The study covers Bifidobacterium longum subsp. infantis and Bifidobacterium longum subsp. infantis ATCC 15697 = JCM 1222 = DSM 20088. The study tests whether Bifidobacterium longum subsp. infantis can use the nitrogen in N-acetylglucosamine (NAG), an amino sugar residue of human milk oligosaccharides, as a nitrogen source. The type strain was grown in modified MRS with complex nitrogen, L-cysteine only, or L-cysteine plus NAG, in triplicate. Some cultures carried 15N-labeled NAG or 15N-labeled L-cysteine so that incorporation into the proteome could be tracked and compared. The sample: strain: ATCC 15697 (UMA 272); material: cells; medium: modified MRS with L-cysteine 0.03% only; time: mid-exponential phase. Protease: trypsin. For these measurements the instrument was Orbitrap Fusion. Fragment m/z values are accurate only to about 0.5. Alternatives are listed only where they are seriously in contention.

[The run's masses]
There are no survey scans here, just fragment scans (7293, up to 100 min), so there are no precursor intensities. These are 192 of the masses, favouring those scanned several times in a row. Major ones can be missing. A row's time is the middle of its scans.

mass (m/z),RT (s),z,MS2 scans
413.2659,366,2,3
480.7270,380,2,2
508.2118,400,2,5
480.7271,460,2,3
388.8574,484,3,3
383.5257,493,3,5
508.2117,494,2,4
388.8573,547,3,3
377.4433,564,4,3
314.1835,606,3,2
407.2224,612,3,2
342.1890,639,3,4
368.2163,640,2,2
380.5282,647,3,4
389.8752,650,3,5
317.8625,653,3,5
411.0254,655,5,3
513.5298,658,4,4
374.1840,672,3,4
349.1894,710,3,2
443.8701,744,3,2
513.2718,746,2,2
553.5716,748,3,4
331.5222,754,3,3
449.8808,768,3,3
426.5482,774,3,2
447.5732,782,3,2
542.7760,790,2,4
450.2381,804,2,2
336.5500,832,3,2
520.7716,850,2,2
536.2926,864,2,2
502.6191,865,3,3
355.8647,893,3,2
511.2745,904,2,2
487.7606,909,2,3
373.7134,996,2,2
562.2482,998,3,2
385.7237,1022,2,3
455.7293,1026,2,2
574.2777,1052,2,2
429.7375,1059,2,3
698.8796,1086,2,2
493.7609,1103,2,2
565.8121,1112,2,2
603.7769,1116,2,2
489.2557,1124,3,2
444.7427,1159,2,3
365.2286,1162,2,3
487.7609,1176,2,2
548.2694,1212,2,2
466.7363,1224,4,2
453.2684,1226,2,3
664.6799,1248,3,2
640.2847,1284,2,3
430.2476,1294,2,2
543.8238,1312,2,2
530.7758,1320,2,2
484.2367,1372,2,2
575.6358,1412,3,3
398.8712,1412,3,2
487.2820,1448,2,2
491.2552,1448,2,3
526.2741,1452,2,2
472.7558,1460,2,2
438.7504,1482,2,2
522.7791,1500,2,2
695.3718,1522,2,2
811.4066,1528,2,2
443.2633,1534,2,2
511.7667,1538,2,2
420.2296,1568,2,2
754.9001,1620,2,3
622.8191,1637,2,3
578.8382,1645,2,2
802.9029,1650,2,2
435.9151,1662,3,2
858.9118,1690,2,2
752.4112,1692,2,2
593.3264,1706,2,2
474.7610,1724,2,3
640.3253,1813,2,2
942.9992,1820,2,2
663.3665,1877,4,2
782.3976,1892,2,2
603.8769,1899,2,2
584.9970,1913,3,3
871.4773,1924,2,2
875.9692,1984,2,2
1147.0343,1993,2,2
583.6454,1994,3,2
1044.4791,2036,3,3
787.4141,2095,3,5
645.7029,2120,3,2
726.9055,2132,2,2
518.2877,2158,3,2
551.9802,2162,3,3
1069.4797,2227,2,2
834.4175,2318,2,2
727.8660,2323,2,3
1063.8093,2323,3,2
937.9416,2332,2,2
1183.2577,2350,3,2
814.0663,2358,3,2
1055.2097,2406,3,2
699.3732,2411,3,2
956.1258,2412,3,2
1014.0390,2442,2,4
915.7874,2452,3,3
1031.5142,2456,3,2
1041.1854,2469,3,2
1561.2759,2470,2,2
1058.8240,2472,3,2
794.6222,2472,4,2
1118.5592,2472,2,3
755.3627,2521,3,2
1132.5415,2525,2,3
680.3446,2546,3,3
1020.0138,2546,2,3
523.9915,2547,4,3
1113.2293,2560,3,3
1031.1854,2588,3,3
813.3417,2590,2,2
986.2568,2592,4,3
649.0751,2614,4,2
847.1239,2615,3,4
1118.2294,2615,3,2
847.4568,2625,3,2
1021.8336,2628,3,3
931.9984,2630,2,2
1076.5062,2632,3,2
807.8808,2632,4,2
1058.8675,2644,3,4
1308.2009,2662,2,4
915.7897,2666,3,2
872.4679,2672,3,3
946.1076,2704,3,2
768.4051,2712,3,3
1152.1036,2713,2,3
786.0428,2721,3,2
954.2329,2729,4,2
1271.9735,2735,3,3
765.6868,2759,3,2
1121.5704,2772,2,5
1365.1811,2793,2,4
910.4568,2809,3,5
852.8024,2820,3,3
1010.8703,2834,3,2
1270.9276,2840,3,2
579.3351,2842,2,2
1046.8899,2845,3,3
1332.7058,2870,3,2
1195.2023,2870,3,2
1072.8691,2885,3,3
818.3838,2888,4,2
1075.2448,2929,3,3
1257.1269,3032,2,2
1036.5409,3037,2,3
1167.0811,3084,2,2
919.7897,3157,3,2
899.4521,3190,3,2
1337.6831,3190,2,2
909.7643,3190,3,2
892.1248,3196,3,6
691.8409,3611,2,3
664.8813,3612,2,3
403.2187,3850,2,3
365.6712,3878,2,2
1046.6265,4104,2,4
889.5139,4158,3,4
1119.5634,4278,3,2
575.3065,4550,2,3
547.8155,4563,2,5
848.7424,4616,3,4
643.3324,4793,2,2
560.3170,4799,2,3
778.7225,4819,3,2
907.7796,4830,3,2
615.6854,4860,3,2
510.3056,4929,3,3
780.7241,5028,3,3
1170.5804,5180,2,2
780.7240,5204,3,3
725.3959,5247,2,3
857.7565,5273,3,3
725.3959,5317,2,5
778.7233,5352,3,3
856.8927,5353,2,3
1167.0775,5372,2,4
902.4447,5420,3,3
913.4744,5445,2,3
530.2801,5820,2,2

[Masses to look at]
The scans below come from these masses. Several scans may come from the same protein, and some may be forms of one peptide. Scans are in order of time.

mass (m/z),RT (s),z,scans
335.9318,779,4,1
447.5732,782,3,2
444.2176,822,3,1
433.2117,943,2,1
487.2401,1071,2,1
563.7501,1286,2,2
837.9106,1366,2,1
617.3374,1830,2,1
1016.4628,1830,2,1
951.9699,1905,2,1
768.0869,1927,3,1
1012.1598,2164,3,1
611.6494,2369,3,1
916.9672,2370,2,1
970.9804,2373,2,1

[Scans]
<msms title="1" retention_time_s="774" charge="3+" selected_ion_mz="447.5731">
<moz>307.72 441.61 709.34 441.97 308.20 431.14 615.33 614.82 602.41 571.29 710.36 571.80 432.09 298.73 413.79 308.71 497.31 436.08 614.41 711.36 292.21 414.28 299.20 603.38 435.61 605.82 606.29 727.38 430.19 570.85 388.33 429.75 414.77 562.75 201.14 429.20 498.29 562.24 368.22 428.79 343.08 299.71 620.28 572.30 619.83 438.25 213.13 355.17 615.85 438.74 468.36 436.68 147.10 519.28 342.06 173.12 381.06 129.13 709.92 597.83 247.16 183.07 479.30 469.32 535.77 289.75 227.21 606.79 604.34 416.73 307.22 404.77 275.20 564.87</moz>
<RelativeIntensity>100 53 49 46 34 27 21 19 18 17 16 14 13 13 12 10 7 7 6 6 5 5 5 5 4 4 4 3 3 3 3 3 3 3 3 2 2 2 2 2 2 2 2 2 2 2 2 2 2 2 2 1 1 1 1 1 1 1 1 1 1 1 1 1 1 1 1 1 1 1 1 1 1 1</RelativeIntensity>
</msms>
Candidate sequences:
1) EAGKEPDPEIKK (99%)
Peak labels: 388.33 is y3, 614.41 is y5, 307.72 is y5^2, 413.79 is y7^2, 571.29 is y10^2, 606.29 is y11^2, 201.14 is b2, 727.38 is b7, 368.22 is b4-18, 497.31 is b5-18, 709.34 is b7-18, 441.61 is p-18^3

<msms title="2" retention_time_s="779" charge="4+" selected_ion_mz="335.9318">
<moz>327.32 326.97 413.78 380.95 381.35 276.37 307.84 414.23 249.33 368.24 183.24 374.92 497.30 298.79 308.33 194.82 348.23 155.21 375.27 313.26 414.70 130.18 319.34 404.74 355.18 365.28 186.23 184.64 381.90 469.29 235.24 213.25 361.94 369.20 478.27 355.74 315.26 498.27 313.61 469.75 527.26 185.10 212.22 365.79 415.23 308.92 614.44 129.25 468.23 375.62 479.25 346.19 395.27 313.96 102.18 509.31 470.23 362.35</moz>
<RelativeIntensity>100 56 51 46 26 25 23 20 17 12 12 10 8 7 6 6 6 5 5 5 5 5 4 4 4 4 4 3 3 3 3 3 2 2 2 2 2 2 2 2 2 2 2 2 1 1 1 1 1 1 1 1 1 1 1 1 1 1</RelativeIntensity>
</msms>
Candidate sequences:
1) EAGKEPDPEIKK (99%)
Peak labels: 307.84 is y5^2, 365.28 is y6^2, 413.78 is y7^2, 276.37 is y7^3, 478.27 is y8^2, 380.95 is y10^3, 183.24 is b2-18, 368.24 is b4-18, 497.30 is b5-18, 249.33 is b5-18^2, 498.27 is b5-18 iso1

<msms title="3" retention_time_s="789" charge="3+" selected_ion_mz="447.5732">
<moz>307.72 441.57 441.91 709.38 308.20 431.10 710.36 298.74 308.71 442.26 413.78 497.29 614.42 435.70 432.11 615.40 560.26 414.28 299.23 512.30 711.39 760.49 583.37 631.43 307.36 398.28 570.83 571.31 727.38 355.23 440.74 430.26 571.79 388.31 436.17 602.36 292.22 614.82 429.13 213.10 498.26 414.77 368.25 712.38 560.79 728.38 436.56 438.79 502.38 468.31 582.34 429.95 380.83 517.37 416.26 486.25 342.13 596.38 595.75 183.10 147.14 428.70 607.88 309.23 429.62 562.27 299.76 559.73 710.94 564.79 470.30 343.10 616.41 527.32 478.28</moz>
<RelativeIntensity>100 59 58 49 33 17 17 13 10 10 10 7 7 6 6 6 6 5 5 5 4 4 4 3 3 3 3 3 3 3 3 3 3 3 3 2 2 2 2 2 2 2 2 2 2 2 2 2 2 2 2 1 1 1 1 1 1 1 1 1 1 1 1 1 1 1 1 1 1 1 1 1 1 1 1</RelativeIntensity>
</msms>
Same precursor as scan 1 and at about the same time. The peaks in common include that scan's b7, y3, y5, y5^2, y7^2 and y10^2.
Candidate sequences:
1) EAGKEPDPEIKK (99%)
Peak labels: 388.31 is y3, 614.42 is y5, 307.72 is y5^2, 413.78 is y7^2, 570.83 is y10^2, 727.38 is b7, 497.29 is b5-18, 709.38 is b7-18, 441.57 is p-18^3, 498.26 is b5-18 iso1, 710.36 is b7-18 iso1, 728.38 is b7 iso1

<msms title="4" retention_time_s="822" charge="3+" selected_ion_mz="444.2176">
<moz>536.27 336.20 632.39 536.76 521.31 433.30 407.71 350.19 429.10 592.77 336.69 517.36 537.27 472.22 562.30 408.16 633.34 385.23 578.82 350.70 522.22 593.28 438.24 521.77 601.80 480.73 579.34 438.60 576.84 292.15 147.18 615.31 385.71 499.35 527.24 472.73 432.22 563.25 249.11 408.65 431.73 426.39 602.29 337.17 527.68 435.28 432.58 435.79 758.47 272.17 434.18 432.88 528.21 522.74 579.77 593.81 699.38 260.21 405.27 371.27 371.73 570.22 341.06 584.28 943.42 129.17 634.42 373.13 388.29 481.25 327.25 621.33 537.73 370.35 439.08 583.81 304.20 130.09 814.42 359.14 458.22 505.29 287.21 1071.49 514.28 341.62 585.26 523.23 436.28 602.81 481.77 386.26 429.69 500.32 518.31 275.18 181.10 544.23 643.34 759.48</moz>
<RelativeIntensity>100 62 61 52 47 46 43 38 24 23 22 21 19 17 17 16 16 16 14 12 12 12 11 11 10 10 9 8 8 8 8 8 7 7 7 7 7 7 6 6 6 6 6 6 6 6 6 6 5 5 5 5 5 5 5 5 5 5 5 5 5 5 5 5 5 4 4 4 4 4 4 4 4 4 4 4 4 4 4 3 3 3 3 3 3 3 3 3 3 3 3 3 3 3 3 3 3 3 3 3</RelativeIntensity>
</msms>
Candidate sequences:
1) FREEHDEQIK (98%)
Peak labels: 147.18 is y1, 260.21 is y2, 388.29 is y3, 517.36 is y4, 632.39 is y5, 385.23 is y6^2, 304.20 is b2, 433.30 is b3, 562.30 is b4, 699.38 is b5, 350.19 is b5^2, 814.42 is b6, 407.71 is b6^2, 943.42 is b7, 472.22 is b7^2, 1071.49 is b8, 536.27 is b8^2, 405.27 is a3, 592.77 is b9^2 or y9^2, 438.24 is p-18^3, 434.18 is b3 iso1, 518.31 is y4 iso1, 563.25 is b4 iso1, 633.34 is y5 iso1

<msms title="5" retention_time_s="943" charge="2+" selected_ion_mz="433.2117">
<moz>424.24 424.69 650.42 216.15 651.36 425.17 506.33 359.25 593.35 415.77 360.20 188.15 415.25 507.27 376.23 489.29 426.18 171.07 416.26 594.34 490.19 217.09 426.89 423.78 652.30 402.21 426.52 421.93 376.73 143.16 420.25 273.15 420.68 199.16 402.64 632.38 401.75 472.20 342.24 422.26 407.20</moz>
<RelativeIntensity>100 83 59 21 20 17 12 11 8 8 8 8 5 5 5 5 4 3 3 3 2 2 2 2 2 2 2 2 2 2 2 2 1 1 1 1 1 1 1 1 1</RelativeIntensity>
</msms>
Candidate sequences:
1) NTGSFPSR (99%)
Peak labels: 359.25 is y3, 506.33 is y4, 593.35 is y5, 650.42 is y6, 376.23 is y7^2, 216.15 is b2, 360.20 is b4, 507.27 is b5, 188.15 is a2, 424.24 is p-18^2, 594.34 is y5 iso1, 651.36 is y6 iso1

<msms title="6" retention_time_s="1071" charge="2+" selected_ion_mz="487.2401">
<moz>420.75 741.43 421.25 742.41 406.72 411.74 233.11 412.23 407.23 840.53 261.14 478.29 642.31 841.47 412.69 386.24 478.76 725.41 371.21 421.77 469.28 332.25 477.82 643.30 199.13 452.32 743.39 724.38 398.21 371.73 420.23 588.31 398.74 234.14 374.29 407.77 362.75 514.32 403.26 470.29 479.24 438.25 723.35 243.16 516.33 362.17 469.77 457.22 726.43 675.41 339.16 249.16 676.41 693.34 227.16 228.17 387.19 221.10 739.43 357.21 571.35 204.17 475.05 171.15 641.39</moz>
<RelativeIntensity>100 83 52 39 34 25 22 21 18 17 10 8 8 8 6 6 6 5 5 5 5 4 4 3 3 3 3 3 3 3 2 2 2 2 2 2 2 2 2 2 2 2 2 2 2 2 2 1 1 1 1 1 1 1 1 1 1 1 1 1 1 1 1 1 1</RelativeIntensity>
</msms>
Candidate sequences:
1) TFHQGAVVD (99%)
Peak labels: 233.11 is y2, 332.25 is y3, 403.26 is y4, 588.31 is y6, 725.41 is y7, 386.24 is b3, 514.32 is b4, 642.31 is b6, 741.43 is b7, 840.53 is b8, 420.75 is b8^2, 724.38 is b7-17, 411.74 is b8-18^2, 478.29 is p-18^2, 387.19 is b3 iso1, 643.30 is b6 iso1, 726.43 is y7 iso1, 742.41 is b7 iso1, 841.47 is b8 iso1

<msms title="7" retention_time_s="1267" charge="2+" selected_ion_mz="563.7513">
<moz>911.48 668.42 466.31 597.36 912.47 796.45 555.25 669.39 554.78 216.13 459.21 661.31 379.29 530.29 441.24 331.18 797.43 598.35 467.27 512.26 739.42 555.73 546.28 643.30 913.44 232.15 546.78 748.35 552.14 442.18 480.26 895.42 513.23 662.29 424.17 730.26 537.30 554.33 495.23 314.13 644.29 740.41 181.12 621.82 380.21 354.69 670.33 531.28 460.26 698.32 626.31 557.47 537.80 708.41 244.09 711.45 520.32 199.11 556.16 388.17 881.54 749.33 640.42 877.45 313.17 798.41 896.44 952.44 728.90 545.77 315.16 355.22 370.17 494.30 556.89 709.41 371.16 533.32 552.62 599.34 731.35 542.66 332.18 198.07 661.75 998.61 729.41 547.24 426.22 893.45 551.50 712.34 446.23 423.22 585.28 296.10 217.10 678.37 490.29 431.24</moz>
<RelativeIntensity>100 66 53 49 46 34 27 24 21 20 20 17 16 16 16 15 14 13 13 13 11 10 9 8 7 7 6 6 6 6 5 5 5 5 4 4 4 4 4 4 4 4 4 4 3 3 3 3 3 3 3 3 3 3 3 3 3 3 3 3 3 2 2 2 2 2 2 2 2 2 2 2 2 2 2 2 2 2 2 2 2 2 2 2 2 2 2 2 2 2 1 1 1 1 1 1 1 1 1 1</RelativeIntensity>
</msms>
Candidate sequences:
1) SQDGAAMSFGR (99%)
Peak labels: 232.15 is y2, 379.29 is y3, 466.31 is y4, 597.36 is y5, 668.42 is y6, 739.42 is y7, 796.45 is y8, 911.48 is y9, 520.32 is y10^2, 216.13 is b2, 331.18 is b3, 388.17 is b4, 459.21 is b5, 530.29 is b6, 661.31 is b7, 748.35 is b8, 895.42 is b9, 952.44 is b10, 199.11 is b2-17, 313.17 is b3-18, 314.13 is b3-17, 370.17 is b4-18, 441.24 is b5-18, 512.26 is b6-18, 643.30 is b7-18, 730.26 is b8-18, 877.45 is b9-18, 554.78 is p-18^2, 380.21 is y3 iso1, 460.26 is b5 iso1, 467.27 is y4 iso1, 531.28 is b6 iso1, 598.35 is y5 iso1, 669.39 is y6 iso1, 740.41 is y7 iso1, 749.33 is b8 iso1, 797.43 is y8 iso1, 896.44 is b9 iso1, 912.47 is y9 iso1

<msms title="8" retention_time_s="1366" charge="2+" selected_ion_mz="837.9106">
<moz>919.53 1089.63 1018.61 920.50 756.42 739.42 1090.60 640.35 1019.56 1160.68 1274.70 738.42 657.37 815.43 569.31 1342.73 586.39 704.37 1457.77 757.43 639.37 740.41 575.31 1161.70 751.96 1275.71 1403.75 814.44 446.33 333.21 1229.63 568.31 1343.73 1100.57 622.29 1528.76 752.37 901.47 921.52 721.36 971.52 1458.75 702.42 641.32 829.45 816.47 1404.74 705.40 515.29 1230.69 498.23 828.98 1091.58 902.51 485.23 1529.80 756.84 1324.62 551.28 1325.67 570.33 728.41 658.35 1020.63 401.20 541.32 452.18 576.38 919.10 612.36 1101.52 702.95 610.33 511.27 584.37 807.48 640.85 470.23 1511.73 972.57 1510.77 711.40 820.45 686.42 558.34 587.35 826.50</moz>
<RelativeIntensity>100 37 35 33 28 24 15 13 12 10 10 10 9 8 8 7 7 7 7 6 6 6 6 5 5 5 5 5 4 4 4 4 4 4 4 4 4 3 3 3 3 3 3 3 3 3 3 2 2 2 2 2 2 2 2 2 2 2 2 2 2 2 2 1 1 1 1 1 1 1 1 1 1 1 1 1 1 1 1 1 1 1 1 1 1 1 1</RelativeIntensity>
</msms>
Candidate sequences:
1) TAVENAAVSQEELDAK (99%)
Peak labels: 333.21 is y3, 446.33 is y4, 575.31 is y5, 704.37 is y6, 919.53 is y8, 1018.61 is y9, 1089.63 is y10, 1160.68 is y11, 1274.70 is y12, 1403.75 is y13, 702.42 is y13^2, 751.96 is y14^2, 515.29 is b5, 586.39 is b6, 657.37 is b7, 756.42 is b8, 971.52 is b10, 1100.57 is b11, 1229.63 is b12, 1342.73 is b13, 1457.77 is b14, 1528.76 is b15, 814.44 is y7-18, 901.47 is y8-18, 498.23 is b5-17, 568.31 is b6-18, 569.31 is b6-17, 639.37 is b7-18, 640.35 is b7-17, 738.42 is b8-18, 739.42 is b8-17, 828.98 is p-18^2, 570.33 is b6-17 iso1, 576.38 is y5 iso1, 587.35 is b6 iso1, 658.35 is b7 iso1, 705.40 is y6 iso1, 740.41 is b8-17 iso1, 920.50 is y8 iso1, 972.57 is b10 iso1, 1019.56 is y9 iso1, 1090.60 is y10 iso1, 1101.52 is b11 iso1, 1161.70 is y11 iso1, 1230.69 is b12 iso1, 1275.71 is y12 iso1, 1343.73 is b13 iso1, 1404.74 is y13 iso1, 1458.75 is b14 iso1, 1529.80 is b15 iso1

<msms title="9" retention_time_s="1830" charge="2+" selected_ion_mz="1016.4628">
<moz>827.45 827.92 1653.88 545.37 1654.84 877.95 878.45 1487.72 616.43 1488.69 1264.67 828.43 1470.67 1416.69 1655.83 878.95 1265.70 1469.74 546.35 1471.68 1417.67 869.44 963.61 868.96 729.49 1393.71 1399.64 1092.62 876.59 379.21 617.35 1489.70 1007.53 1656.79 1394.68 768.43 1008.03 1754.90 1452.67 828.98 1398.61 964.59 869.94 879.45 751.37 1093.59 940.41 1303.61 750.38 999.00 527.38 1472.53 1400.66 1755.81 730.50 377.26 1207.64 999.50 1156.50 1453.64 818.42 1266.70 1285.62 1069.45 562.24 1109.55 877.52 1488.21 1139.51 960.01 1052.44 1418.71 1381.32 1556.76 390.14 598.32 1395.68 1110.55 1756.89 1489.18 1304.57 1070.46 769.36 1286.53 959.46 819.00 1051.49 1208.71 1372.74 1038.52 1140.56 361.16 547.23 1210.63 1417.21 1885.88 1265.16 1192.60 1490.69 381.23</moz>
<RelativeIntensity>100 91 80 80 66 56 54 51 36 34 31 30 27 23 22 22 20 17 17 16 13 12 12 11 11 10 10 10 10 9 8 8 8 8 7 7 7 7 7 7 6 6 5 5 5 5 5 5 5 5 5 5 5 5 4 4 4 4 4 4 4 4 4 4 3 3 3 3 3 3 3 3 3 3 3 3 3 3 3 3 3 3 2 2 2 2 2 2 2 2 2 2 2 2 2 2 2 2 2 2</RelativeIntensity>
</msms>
Candidate sequences:
1) NYTPYEGDESFLAPATEK (99%)
Peak labels: 377.26 is y3, 545.37 is y5, 616.43 is y6, 729.49 is y7, 876.59 is y8, 963.61 is y9, 1092.62 is y10, 1207.64 is y11, 1264.67 is y12, 1393.71 is y13, 1653.88 is y15, 827.45 is y15^2, 1754.90 is y16, 877.95 is y16^2, 379.21 is b3, 768.43 is b6, 940.41 is b8, 1069.45 is b9, 1156.50 is b10, 1303.61 is b11, 1416.69 is b12, 1487.72 is b13, 1655.83 is b15, 1756.89 is b16, 1885.88 is b17, 527.38 is y5-18, 598.32 is y6-18, 868.96 is y16-18^2, 361.16 is b3-18, 750.38 is b6-18, 751.37 is b6-17, 1051.49 is b9-18, 1052.44 is b9-17, 1139.51 is b10-17, 1285.62 is b11-18, 1398.61 is b12-18, 1399.64 is b12-17, 1469.74 is b13-18, 1470.67 is b13-17, 1007.53 is p-18^2, 546.35 is y5 iso1, 617.35 is y6 iso1, 730.50 is y7 iso1, 769.36 is b6 iso1, 877.52 is y8 iso1, 964.59 is y9 iso1, 1070.46 is b9 iso1, 1093.59 is y10 iso1, 1140.56 is b10-17 iso1, 1208.71 is y11 iso1, 1304.57 is b11 iso1, 1394.68 is y13 iso1, 1400.66 is b12-17 iso1, 1471.68 is b13-17 iso1, 1654.84 is y15 iso1, 1656.79 is b15 iso1, 1755.81 is y16 iso1

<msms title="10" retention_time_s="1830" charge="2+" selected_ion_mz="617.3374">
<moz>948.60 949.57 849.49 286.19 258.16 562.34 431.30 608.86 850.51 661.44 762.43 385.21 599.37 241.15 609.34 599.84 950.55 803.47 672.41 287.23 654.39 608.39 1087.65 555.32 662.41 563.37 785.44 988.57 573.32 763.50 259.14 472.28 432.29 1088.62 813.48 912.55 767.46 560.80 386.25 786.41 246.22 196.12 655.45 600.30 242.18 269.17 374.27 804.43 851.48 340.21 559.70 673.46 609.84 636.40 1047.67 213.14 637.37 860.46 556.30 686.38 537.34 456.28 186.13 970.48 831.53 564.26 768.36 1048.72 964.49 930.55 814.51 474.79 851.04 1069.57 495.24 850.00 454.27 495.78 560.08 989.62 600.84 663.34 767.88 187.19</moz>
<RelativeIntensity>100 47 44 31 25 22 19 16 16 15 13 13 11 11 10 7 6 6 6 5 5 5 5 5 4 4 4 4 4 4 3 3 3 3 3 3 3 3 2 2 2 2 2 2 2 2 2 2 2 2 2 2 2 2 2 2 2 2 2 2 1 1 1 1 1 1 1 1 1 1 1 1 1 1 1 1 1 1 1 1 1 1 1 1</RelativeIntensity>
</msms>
Candidate sequences:
1) WVVSTVMGQVK (99%)
Peak labels: 246.22 is y2, 431.30 is y4, 562.34 is y5, 661.44 is y6, 762.43 is y7, 849.49 is y8, 948.60 is y9, 286.19 is b2, 385.21 is b3, 472.28 is b4, 573.32 is b5, 672.41 is b6, 803.47 is b7, 988.57 is b9, 1087.65 is b10, 555.32 is b5-18, 654.39 is b6-18, 785.44 is b7-18, 258.16 is a2, 608.39 is p-18^2, 386.25 is b3 iso1, 432.29 is y4 iso1, 556.30 is b5-18 iso1, 563.37 is y5 iso1, 655.45 is b6-18 iso1, 662.41 is y6 iso1, 673.46 is b6 iso1, 763.50 is y7 iso1, 786.41 is b7-18 iso1, 804.43 is b7 iso1, 949.57 is y9 iso1, 989.62 is b9 iso1, 1088.62 is b10 iso1

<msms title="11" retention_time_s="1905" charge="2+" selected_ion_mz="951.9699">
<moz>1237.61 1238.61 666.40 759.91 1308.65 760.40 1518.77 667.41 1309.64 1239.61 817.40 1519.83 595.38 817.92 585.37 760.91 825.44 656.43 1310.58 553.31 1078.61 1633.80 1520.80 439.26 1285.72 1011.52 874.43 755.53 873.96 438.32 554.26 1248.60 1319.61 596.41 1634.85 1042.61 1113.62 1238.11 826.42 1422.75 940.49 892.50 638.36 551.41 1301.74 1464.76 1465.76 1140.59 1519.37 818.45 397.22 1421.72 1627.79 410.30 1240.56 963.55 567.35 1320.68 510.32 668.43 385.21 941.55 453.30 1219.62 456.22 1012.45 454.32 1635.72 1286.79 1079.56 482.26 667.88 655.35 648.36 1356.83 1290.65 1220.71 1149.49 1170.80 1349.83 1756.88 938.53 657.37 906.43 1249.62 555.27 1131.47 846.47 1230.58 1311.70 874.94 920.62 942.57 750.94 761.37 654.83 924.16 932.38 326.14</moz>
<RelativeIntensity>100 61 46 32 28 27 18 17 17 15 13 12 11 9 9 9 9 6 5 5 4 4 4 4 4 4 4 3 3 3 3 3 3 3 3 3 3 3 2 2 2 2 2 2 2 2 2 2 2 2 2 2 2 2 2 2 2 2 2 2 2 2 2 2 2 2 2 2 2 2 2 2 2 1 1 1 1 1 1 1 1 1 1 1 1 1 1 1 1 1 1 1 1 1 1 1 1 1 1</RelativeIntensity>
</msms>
Candidate sequences:
1) GVIDPIAPEADGTLDYEK (98%)
Peak labels: 439.26 is y3, 554.26 is y4, 667.41 is y5, 825.44 is y7, 940.49 is y8, 1011.52 is y9, 1140.59 is y10, 1237.61 is y11, 1308.65 is y12, 1421.72 is y13, 1518.77 is y14, 759.91 is y14^2, 1633.80 is y15, 817.40 is y15^2, 873.96 is y16^2, 595.38 is b6, 666.40 is b7, 892.50 is b9, 1078.61 is b11, 1464.76 is b15, 1627.79 is b16, 1756.88 is b17, 638.36 is a7, 555.27 is y4 iso1, 596.41 is b6 iso1, 826.42 is y7 iso1, 941.55 is y8 iso1, 1012.45 is y9 iso1, 1079.56 is b11 iso1, 1309.64 is y12 iso1, 1465.76 is b15 iso1, 1634.85 is y15 iso1

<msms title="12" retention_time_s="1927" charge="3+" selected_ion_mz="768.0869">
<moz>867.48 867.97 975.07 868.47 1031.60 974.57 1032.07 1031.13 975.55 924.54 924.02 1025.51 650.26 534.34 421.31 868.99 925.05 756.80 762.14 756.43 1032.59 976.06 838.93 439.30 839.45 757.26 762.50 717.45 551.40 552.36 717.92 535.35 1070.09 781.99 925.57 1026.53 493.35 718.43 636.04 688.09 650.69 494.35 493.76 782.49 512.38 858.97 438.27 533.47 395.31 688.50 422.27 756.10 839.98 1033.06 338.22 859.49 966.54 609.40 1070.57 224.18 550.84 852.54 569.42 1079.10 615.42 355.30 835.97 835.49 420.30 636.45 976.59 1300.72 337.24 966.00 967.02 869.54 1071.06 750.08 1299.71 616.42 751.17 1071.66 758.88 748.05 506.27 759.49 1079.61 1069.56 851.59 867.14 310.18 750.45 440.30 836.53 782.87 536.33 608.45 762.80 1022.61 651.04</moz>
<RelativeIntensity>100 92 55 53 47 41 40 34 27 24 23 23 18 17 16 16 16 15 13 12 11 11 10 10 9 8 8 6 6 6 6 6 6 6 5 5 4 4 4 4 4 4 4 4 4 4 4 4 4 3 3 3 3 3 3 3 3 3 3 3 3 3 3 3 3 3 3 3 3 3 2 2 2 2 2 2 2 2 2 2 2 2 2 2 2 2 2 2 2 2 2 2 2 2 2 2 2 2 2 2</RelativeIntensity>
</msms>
Candidate sequences:
1) QLITLGNEYGLDLTRPAQTAK (99%)
Peak labels: 838.93 is y15^2, 867.48 is y16^2, 924.02 is y17^2, 974.57 is y18^2, 1031.13 is y19^2, 1032.07 is b9, 762.14 is p-18^3

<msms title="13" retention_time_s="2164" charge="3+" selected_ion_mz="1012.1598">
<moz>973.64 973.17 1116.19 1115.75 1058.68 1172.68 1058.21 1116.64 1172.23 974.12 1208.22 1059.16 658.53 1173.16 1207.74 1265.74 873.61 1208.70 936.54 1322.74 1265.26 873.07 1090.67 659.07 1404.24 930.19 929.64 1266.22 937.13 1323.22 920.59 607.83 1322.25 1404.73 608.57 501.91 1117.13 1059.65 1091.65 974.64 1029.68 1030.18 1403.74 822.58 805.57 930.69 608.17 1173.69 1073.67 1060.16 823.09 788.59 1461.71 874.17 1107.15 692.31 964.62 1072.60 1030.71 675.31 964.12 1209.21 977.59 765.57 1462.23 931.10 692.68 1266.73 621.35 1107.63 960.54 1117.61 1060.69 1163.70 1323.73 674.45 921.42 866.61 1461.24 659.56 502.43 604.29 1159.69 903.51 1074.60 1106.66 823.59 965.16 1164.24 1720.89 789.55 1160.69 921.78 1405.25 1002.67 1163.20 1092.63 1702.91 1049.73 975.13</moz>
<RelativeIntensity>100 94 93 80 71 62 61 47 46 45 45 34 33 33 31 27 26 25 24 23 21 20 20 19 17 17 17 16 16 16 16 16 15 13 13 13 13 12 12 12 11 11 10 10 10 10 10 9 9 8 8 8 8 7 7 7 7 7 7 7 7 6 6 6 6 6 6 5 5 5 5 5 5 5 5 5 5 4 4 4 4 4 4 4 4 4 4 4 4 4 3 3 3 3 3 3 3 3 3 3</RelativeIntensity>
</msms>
Candidate sequences:
1) IDYNDALDGISLTNTITPDGLGRDEAER (99%)
Peak labels: 1002.67 is y9, 501.91 is y9^2, 607.83 is y11^2, 658.53 is y12^2, 765.57 is y14^2, 822.58 is y15^2, 873.07 is y16^2, 929.64 is y17^2, 973.17 is y18^2, 1029.68 is y19^2, 1058.21 is y20^2, 1115.75 is y21^2, 1172.23 is y22^2, 1207.74 is y23^2, 1265.26 is y24^2, 1403.74 is y26^2, 1461.24 is y27^2, 621.35 is b5, 692.31 is b6, 977.59 is b9, 1090.67 is b10, 604.29 is b5-17, 675.31 is b6-17, 805.57 is b7 or y23^3, 920.59 is b8 or y17-18^2, 1091.65 is b10 iso1

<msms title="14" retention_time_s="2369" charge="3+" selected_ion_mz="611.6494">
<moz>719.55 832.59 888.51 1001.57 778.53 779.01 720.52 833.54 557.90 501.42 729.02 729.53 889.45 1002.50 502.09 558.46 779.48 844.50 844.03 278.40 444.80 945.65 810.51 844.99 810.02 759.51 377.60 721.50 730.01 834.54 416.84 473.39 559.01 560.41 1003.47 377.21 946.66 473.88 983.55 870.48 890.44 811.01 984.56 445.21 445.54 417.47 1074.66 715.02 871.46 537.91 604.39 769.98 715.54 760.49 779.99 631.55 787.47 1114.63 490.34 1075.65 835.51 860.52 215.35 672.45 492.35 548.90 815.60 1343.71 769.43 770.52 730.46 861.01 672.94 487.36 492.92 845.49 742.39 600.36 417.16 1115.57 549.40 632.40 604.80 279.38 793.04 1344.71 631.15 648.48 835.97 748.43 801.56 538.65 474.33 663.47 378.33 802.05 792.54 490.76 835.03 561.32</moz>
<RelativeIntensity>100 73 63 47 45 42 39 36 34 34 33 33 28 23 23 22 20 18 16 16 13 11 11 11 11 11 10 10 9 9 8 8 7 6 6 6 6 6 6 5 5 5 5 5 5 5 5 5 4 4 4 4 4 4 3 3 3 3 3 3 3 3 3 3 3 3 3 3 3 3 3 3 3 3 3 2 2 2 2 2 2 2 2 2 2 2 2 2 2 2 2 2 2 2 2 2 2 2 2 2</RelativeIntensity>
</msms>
Candidate sequences:
1) ITETDAQELIDNIVMK (50%)
2) ITETDAQEIIDNLVMK (50%)
I/L variants: identical fragment masses.
Peak labels under the best match: 278.40 is y2, 490.34 is y4, 604.39 is y5, 719.55 is y6, 832.59 is y7, 416.84 is y7^2, 945.65 is y8, 1074.66 is y9, 537.91 is y9^2, 810.02 is y14^2, 215.35 is b2, 560.41 is b5, 759.51 is b7, 888.51 is b8, 444.80 is b8^2, 1001.57 is b9, 501.42 is b9^2, 1114.63 is b10, 557.90 is b10^2, 1343.71 is b12, 672.45 is b12^2, 729.02 is b13^2, 778.53 is b14^2, 844.03 is b15^2, 742.39 is b7-17, 870.48 is b8-18, 983.55 is b9-18, 561.32 is b5 iso1, 720.52 is y6 iso1, 760.49 is b7 iso1, 833.54 is y7 iso1, 889.45 is b8 iso1, 946.66 is y8 iso1, 1002.50 is b9 iso1, 1075.65 is y9 iso1, 1115.57 is b10 iso1, 1344.71 is b12 iso1

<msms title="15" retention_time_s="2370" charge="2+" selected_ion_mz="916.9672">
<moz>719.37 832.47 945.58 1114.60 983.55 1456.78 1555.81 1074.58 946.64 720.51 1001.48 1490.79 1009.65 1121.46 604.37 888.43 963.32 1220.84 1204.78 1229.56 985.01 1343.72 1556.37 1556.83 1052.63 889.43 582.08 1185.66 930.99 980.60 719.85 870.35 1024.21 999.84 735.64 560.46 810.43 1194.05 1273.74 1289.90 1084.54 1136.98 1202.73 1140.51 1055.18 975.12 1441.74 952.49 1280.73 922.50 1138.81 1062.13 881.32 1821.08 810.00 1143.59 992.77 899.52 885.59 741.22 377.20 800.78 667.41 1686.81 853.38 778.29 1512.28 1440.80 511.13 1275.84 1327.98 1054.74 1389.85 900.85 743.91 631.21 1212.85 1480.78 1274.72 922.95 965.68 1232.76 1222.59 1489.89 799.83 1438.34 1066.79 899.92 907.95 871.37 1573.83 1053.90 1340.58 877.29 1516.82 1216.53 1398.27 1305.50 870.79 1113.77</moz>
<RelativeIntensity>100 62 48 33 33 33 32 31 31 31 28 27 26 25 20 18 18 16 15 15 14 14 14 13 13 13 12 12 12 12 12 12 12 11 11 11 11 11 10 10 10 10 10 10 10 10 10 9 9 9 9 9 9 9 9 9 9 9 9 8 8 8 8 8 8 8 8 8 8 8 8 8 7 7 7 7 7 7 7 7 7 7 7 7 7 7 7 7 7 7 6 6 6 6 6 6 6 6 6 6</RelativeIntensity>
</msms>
Candidate sequences:
1) ITETDAQELIDNIVMK (50%)
2) ITETDAQEIIDNLVMK (50%)
I/L variants: identical fragment masses.
Peak labels under the best match: 377.20 is y3, 604.37 is y5, 719.37 is y6, 832.47 is y7, 945.58 is y8, 1074.58 is y9, 1202.73 is y10, 1273.74 is y11, 1489.89 is y13, 810.00 is y14^2, 631.21 is b6, 888.43 is b8, 1001.48 is b9, 1114.60 is b10, 1229.56 is b11, 1343.72 is b12, 1456.78 is b13, 1555.81 is b14, 1686.81 is b15, 1185.66 is y10-17, 870.35 is b8-18, 983.55 is b9-18, 907.95 is p-18^2, 889.43 is b8 iso1, 946.64 is y8 iso1, 1274.72 is y11 iso1

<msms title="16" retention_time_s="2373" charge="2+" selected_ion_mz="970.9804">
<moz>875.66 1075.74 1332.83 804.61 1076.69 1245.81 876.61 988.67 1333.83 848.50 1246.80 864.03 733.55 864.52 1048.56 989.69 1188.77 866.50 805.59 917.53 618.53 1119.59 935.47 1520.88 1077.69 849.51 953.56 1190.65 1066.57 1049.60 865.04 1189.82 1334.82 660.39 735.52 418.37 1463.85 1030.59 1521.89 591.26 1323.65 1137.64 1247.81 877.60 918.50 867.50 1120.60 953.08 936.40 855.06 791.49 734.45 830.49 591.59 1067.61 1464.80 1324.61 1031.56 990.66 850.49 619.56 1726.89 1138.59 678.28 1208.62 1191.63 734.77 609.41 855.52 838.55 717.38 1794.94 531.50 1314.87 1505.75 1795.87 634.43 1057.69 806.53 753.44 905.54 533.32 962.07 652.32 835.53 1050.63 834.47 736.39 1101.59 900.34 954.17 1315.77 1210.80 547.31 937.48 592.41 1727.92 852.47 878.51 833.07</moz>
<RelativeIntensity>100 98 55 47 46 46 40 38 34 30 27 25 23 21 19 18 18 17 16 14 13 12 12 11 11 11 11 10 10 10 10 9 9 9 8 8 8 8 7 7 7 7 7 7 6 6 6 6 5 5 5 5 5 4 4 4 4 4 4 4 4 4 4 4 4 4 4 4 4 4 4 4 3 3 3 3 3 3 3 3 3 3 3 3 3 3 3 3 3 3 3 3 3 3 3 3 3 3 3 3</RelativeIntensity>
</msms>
Candidate sequences:
1) TLGC[+45.9877]GMSGLSIAADSLSAIK (90%)
Peak labels: 418.37 is y4, 531.50 is y5, 618.53 is y6, 733.55 is y7, 804.61 is y8, 875.66 is y9, 988.67 is y10, 1075.74 is y11, 1188.77 is y12, 1245.81 is y13, 1332.83 is y14, 1463.85 is y15, 1520.88 is y16, 835.53 is y17^2, 1726.89 is y18, 864.03 is y18^2, 609.41 is b6, 753.44 is b8, 866.50 is b9, 953.56 is b10, 1066.57 is b11, 1137.64 is b12, 1208.62 is b13, 1323.65 is b14, 1794.94 is b19, 1057.69 is y11-18, 1314.87 is y14-18, 591.26 is b6-18, 678.28 is b7-18, 735.52 is b8-18, 848.50 is b9-18, 935.47 is b10-18, 1048.56 is b11-18, 1119.59 is b12-18, 1190.65 is b13-18, 1505.75 is b16-18, 838.55 is a9, 962.07 is p-18^2, 619.56 is y6 iso1, 734.45 is y7 iso1, 805.59 is y8 iso1, 849.51 is b9-18 iso1, 867.50 is b9 iso1, 876.61 is y9 iso1, 936.40 is b10-18 iso1, 989.69 is y10 iso1, 1049.60 is b11-18 iso1, 1067.61 is b11 iso1, 1076.69 is y11 iso1, 1120.60 is b12-18 iso1, 1138.59 is b12 iso1, 1189.82 is y12 iso1, 1191.63 is b13-18 iso1, 1246.80 is y13 iso1, 1324.61 is b14 iso1, 1333.83 is y14 iso1, 1464.80 is y15 iso1, 1521.89 is y16 iso1, 1727.92 is y18 iso1, 1795.87 is b19 iso1

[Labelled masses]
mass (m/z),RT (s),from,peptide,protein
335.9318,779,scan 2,EAGKEPDPEIKK,Formate acetyltransferase (B7GSW1)
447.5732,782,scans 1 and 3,EAGKEPDPEIKK,Formate acetyltransferase (B7GSW1)
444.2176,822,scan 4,FREEHDEQIK,Formate acetyltransferase (B7GSW1)
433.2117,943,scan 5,NTGSFPSR,Formate acetyltransferase (B7GSW1)
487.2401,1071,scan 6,TFHQGAVVD,Formate acetyltransferase (B7GSW1)
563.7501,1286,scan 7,SQDGAAMSFGR,Formate acetyltransferase (B7GSW1)
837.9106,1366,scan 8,TAVENAAVSQEELDAK,Formate acetyltransferase (B7GSW1)
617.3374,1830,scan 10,WVVSTVMGQVK,Formate acetyltransferase (B7GSW1)
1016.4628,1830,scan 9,NYTPYEGDESFLAPATEK,Formate acetyltransferase (B7GSW1)
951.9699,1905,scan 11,GVIDPIAPEADGTLDYEK,Formate acetyltransferase (B7GSW1)
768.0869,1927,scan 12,QLITLGNEYGLDLTRPAQTAK,Formate acetyltransferase (B7GSW1)
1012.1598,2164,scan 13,IDYNDALDGISLTNTITPDGLGRDEAER,Formate acetyltransferase (B7GSW1)
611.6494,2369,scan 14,ITETDAQELIDNIVMK (I or L uncertain),Formate acetyltransferase (B7GSW1)
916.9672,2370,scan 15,ITETDAQELIDNIVMK (I or L uncertain),Formate acetyltransferase (B7GSW1)
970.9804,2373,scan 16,TLGC[+45.9877]GMSGLSIAADSLSAIK,Formate acetyltransferase (B7GSW1)

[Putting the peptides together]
- Scans 1, 2, 3, 4, 5, 6, 7, 8, 9, 10, 11, 12, 13, 14, 15 and 16: 13 peptides of Formate acetyltransferase (Blon_1715, B7GSW1). These scans cover residues 13-28, 51-68, 145-156, 241-250, 254-274, 290-300, 318-333, 485-502, 549-568, 624-634, 660-667, 699-726 and 794-802 of its 802 residues.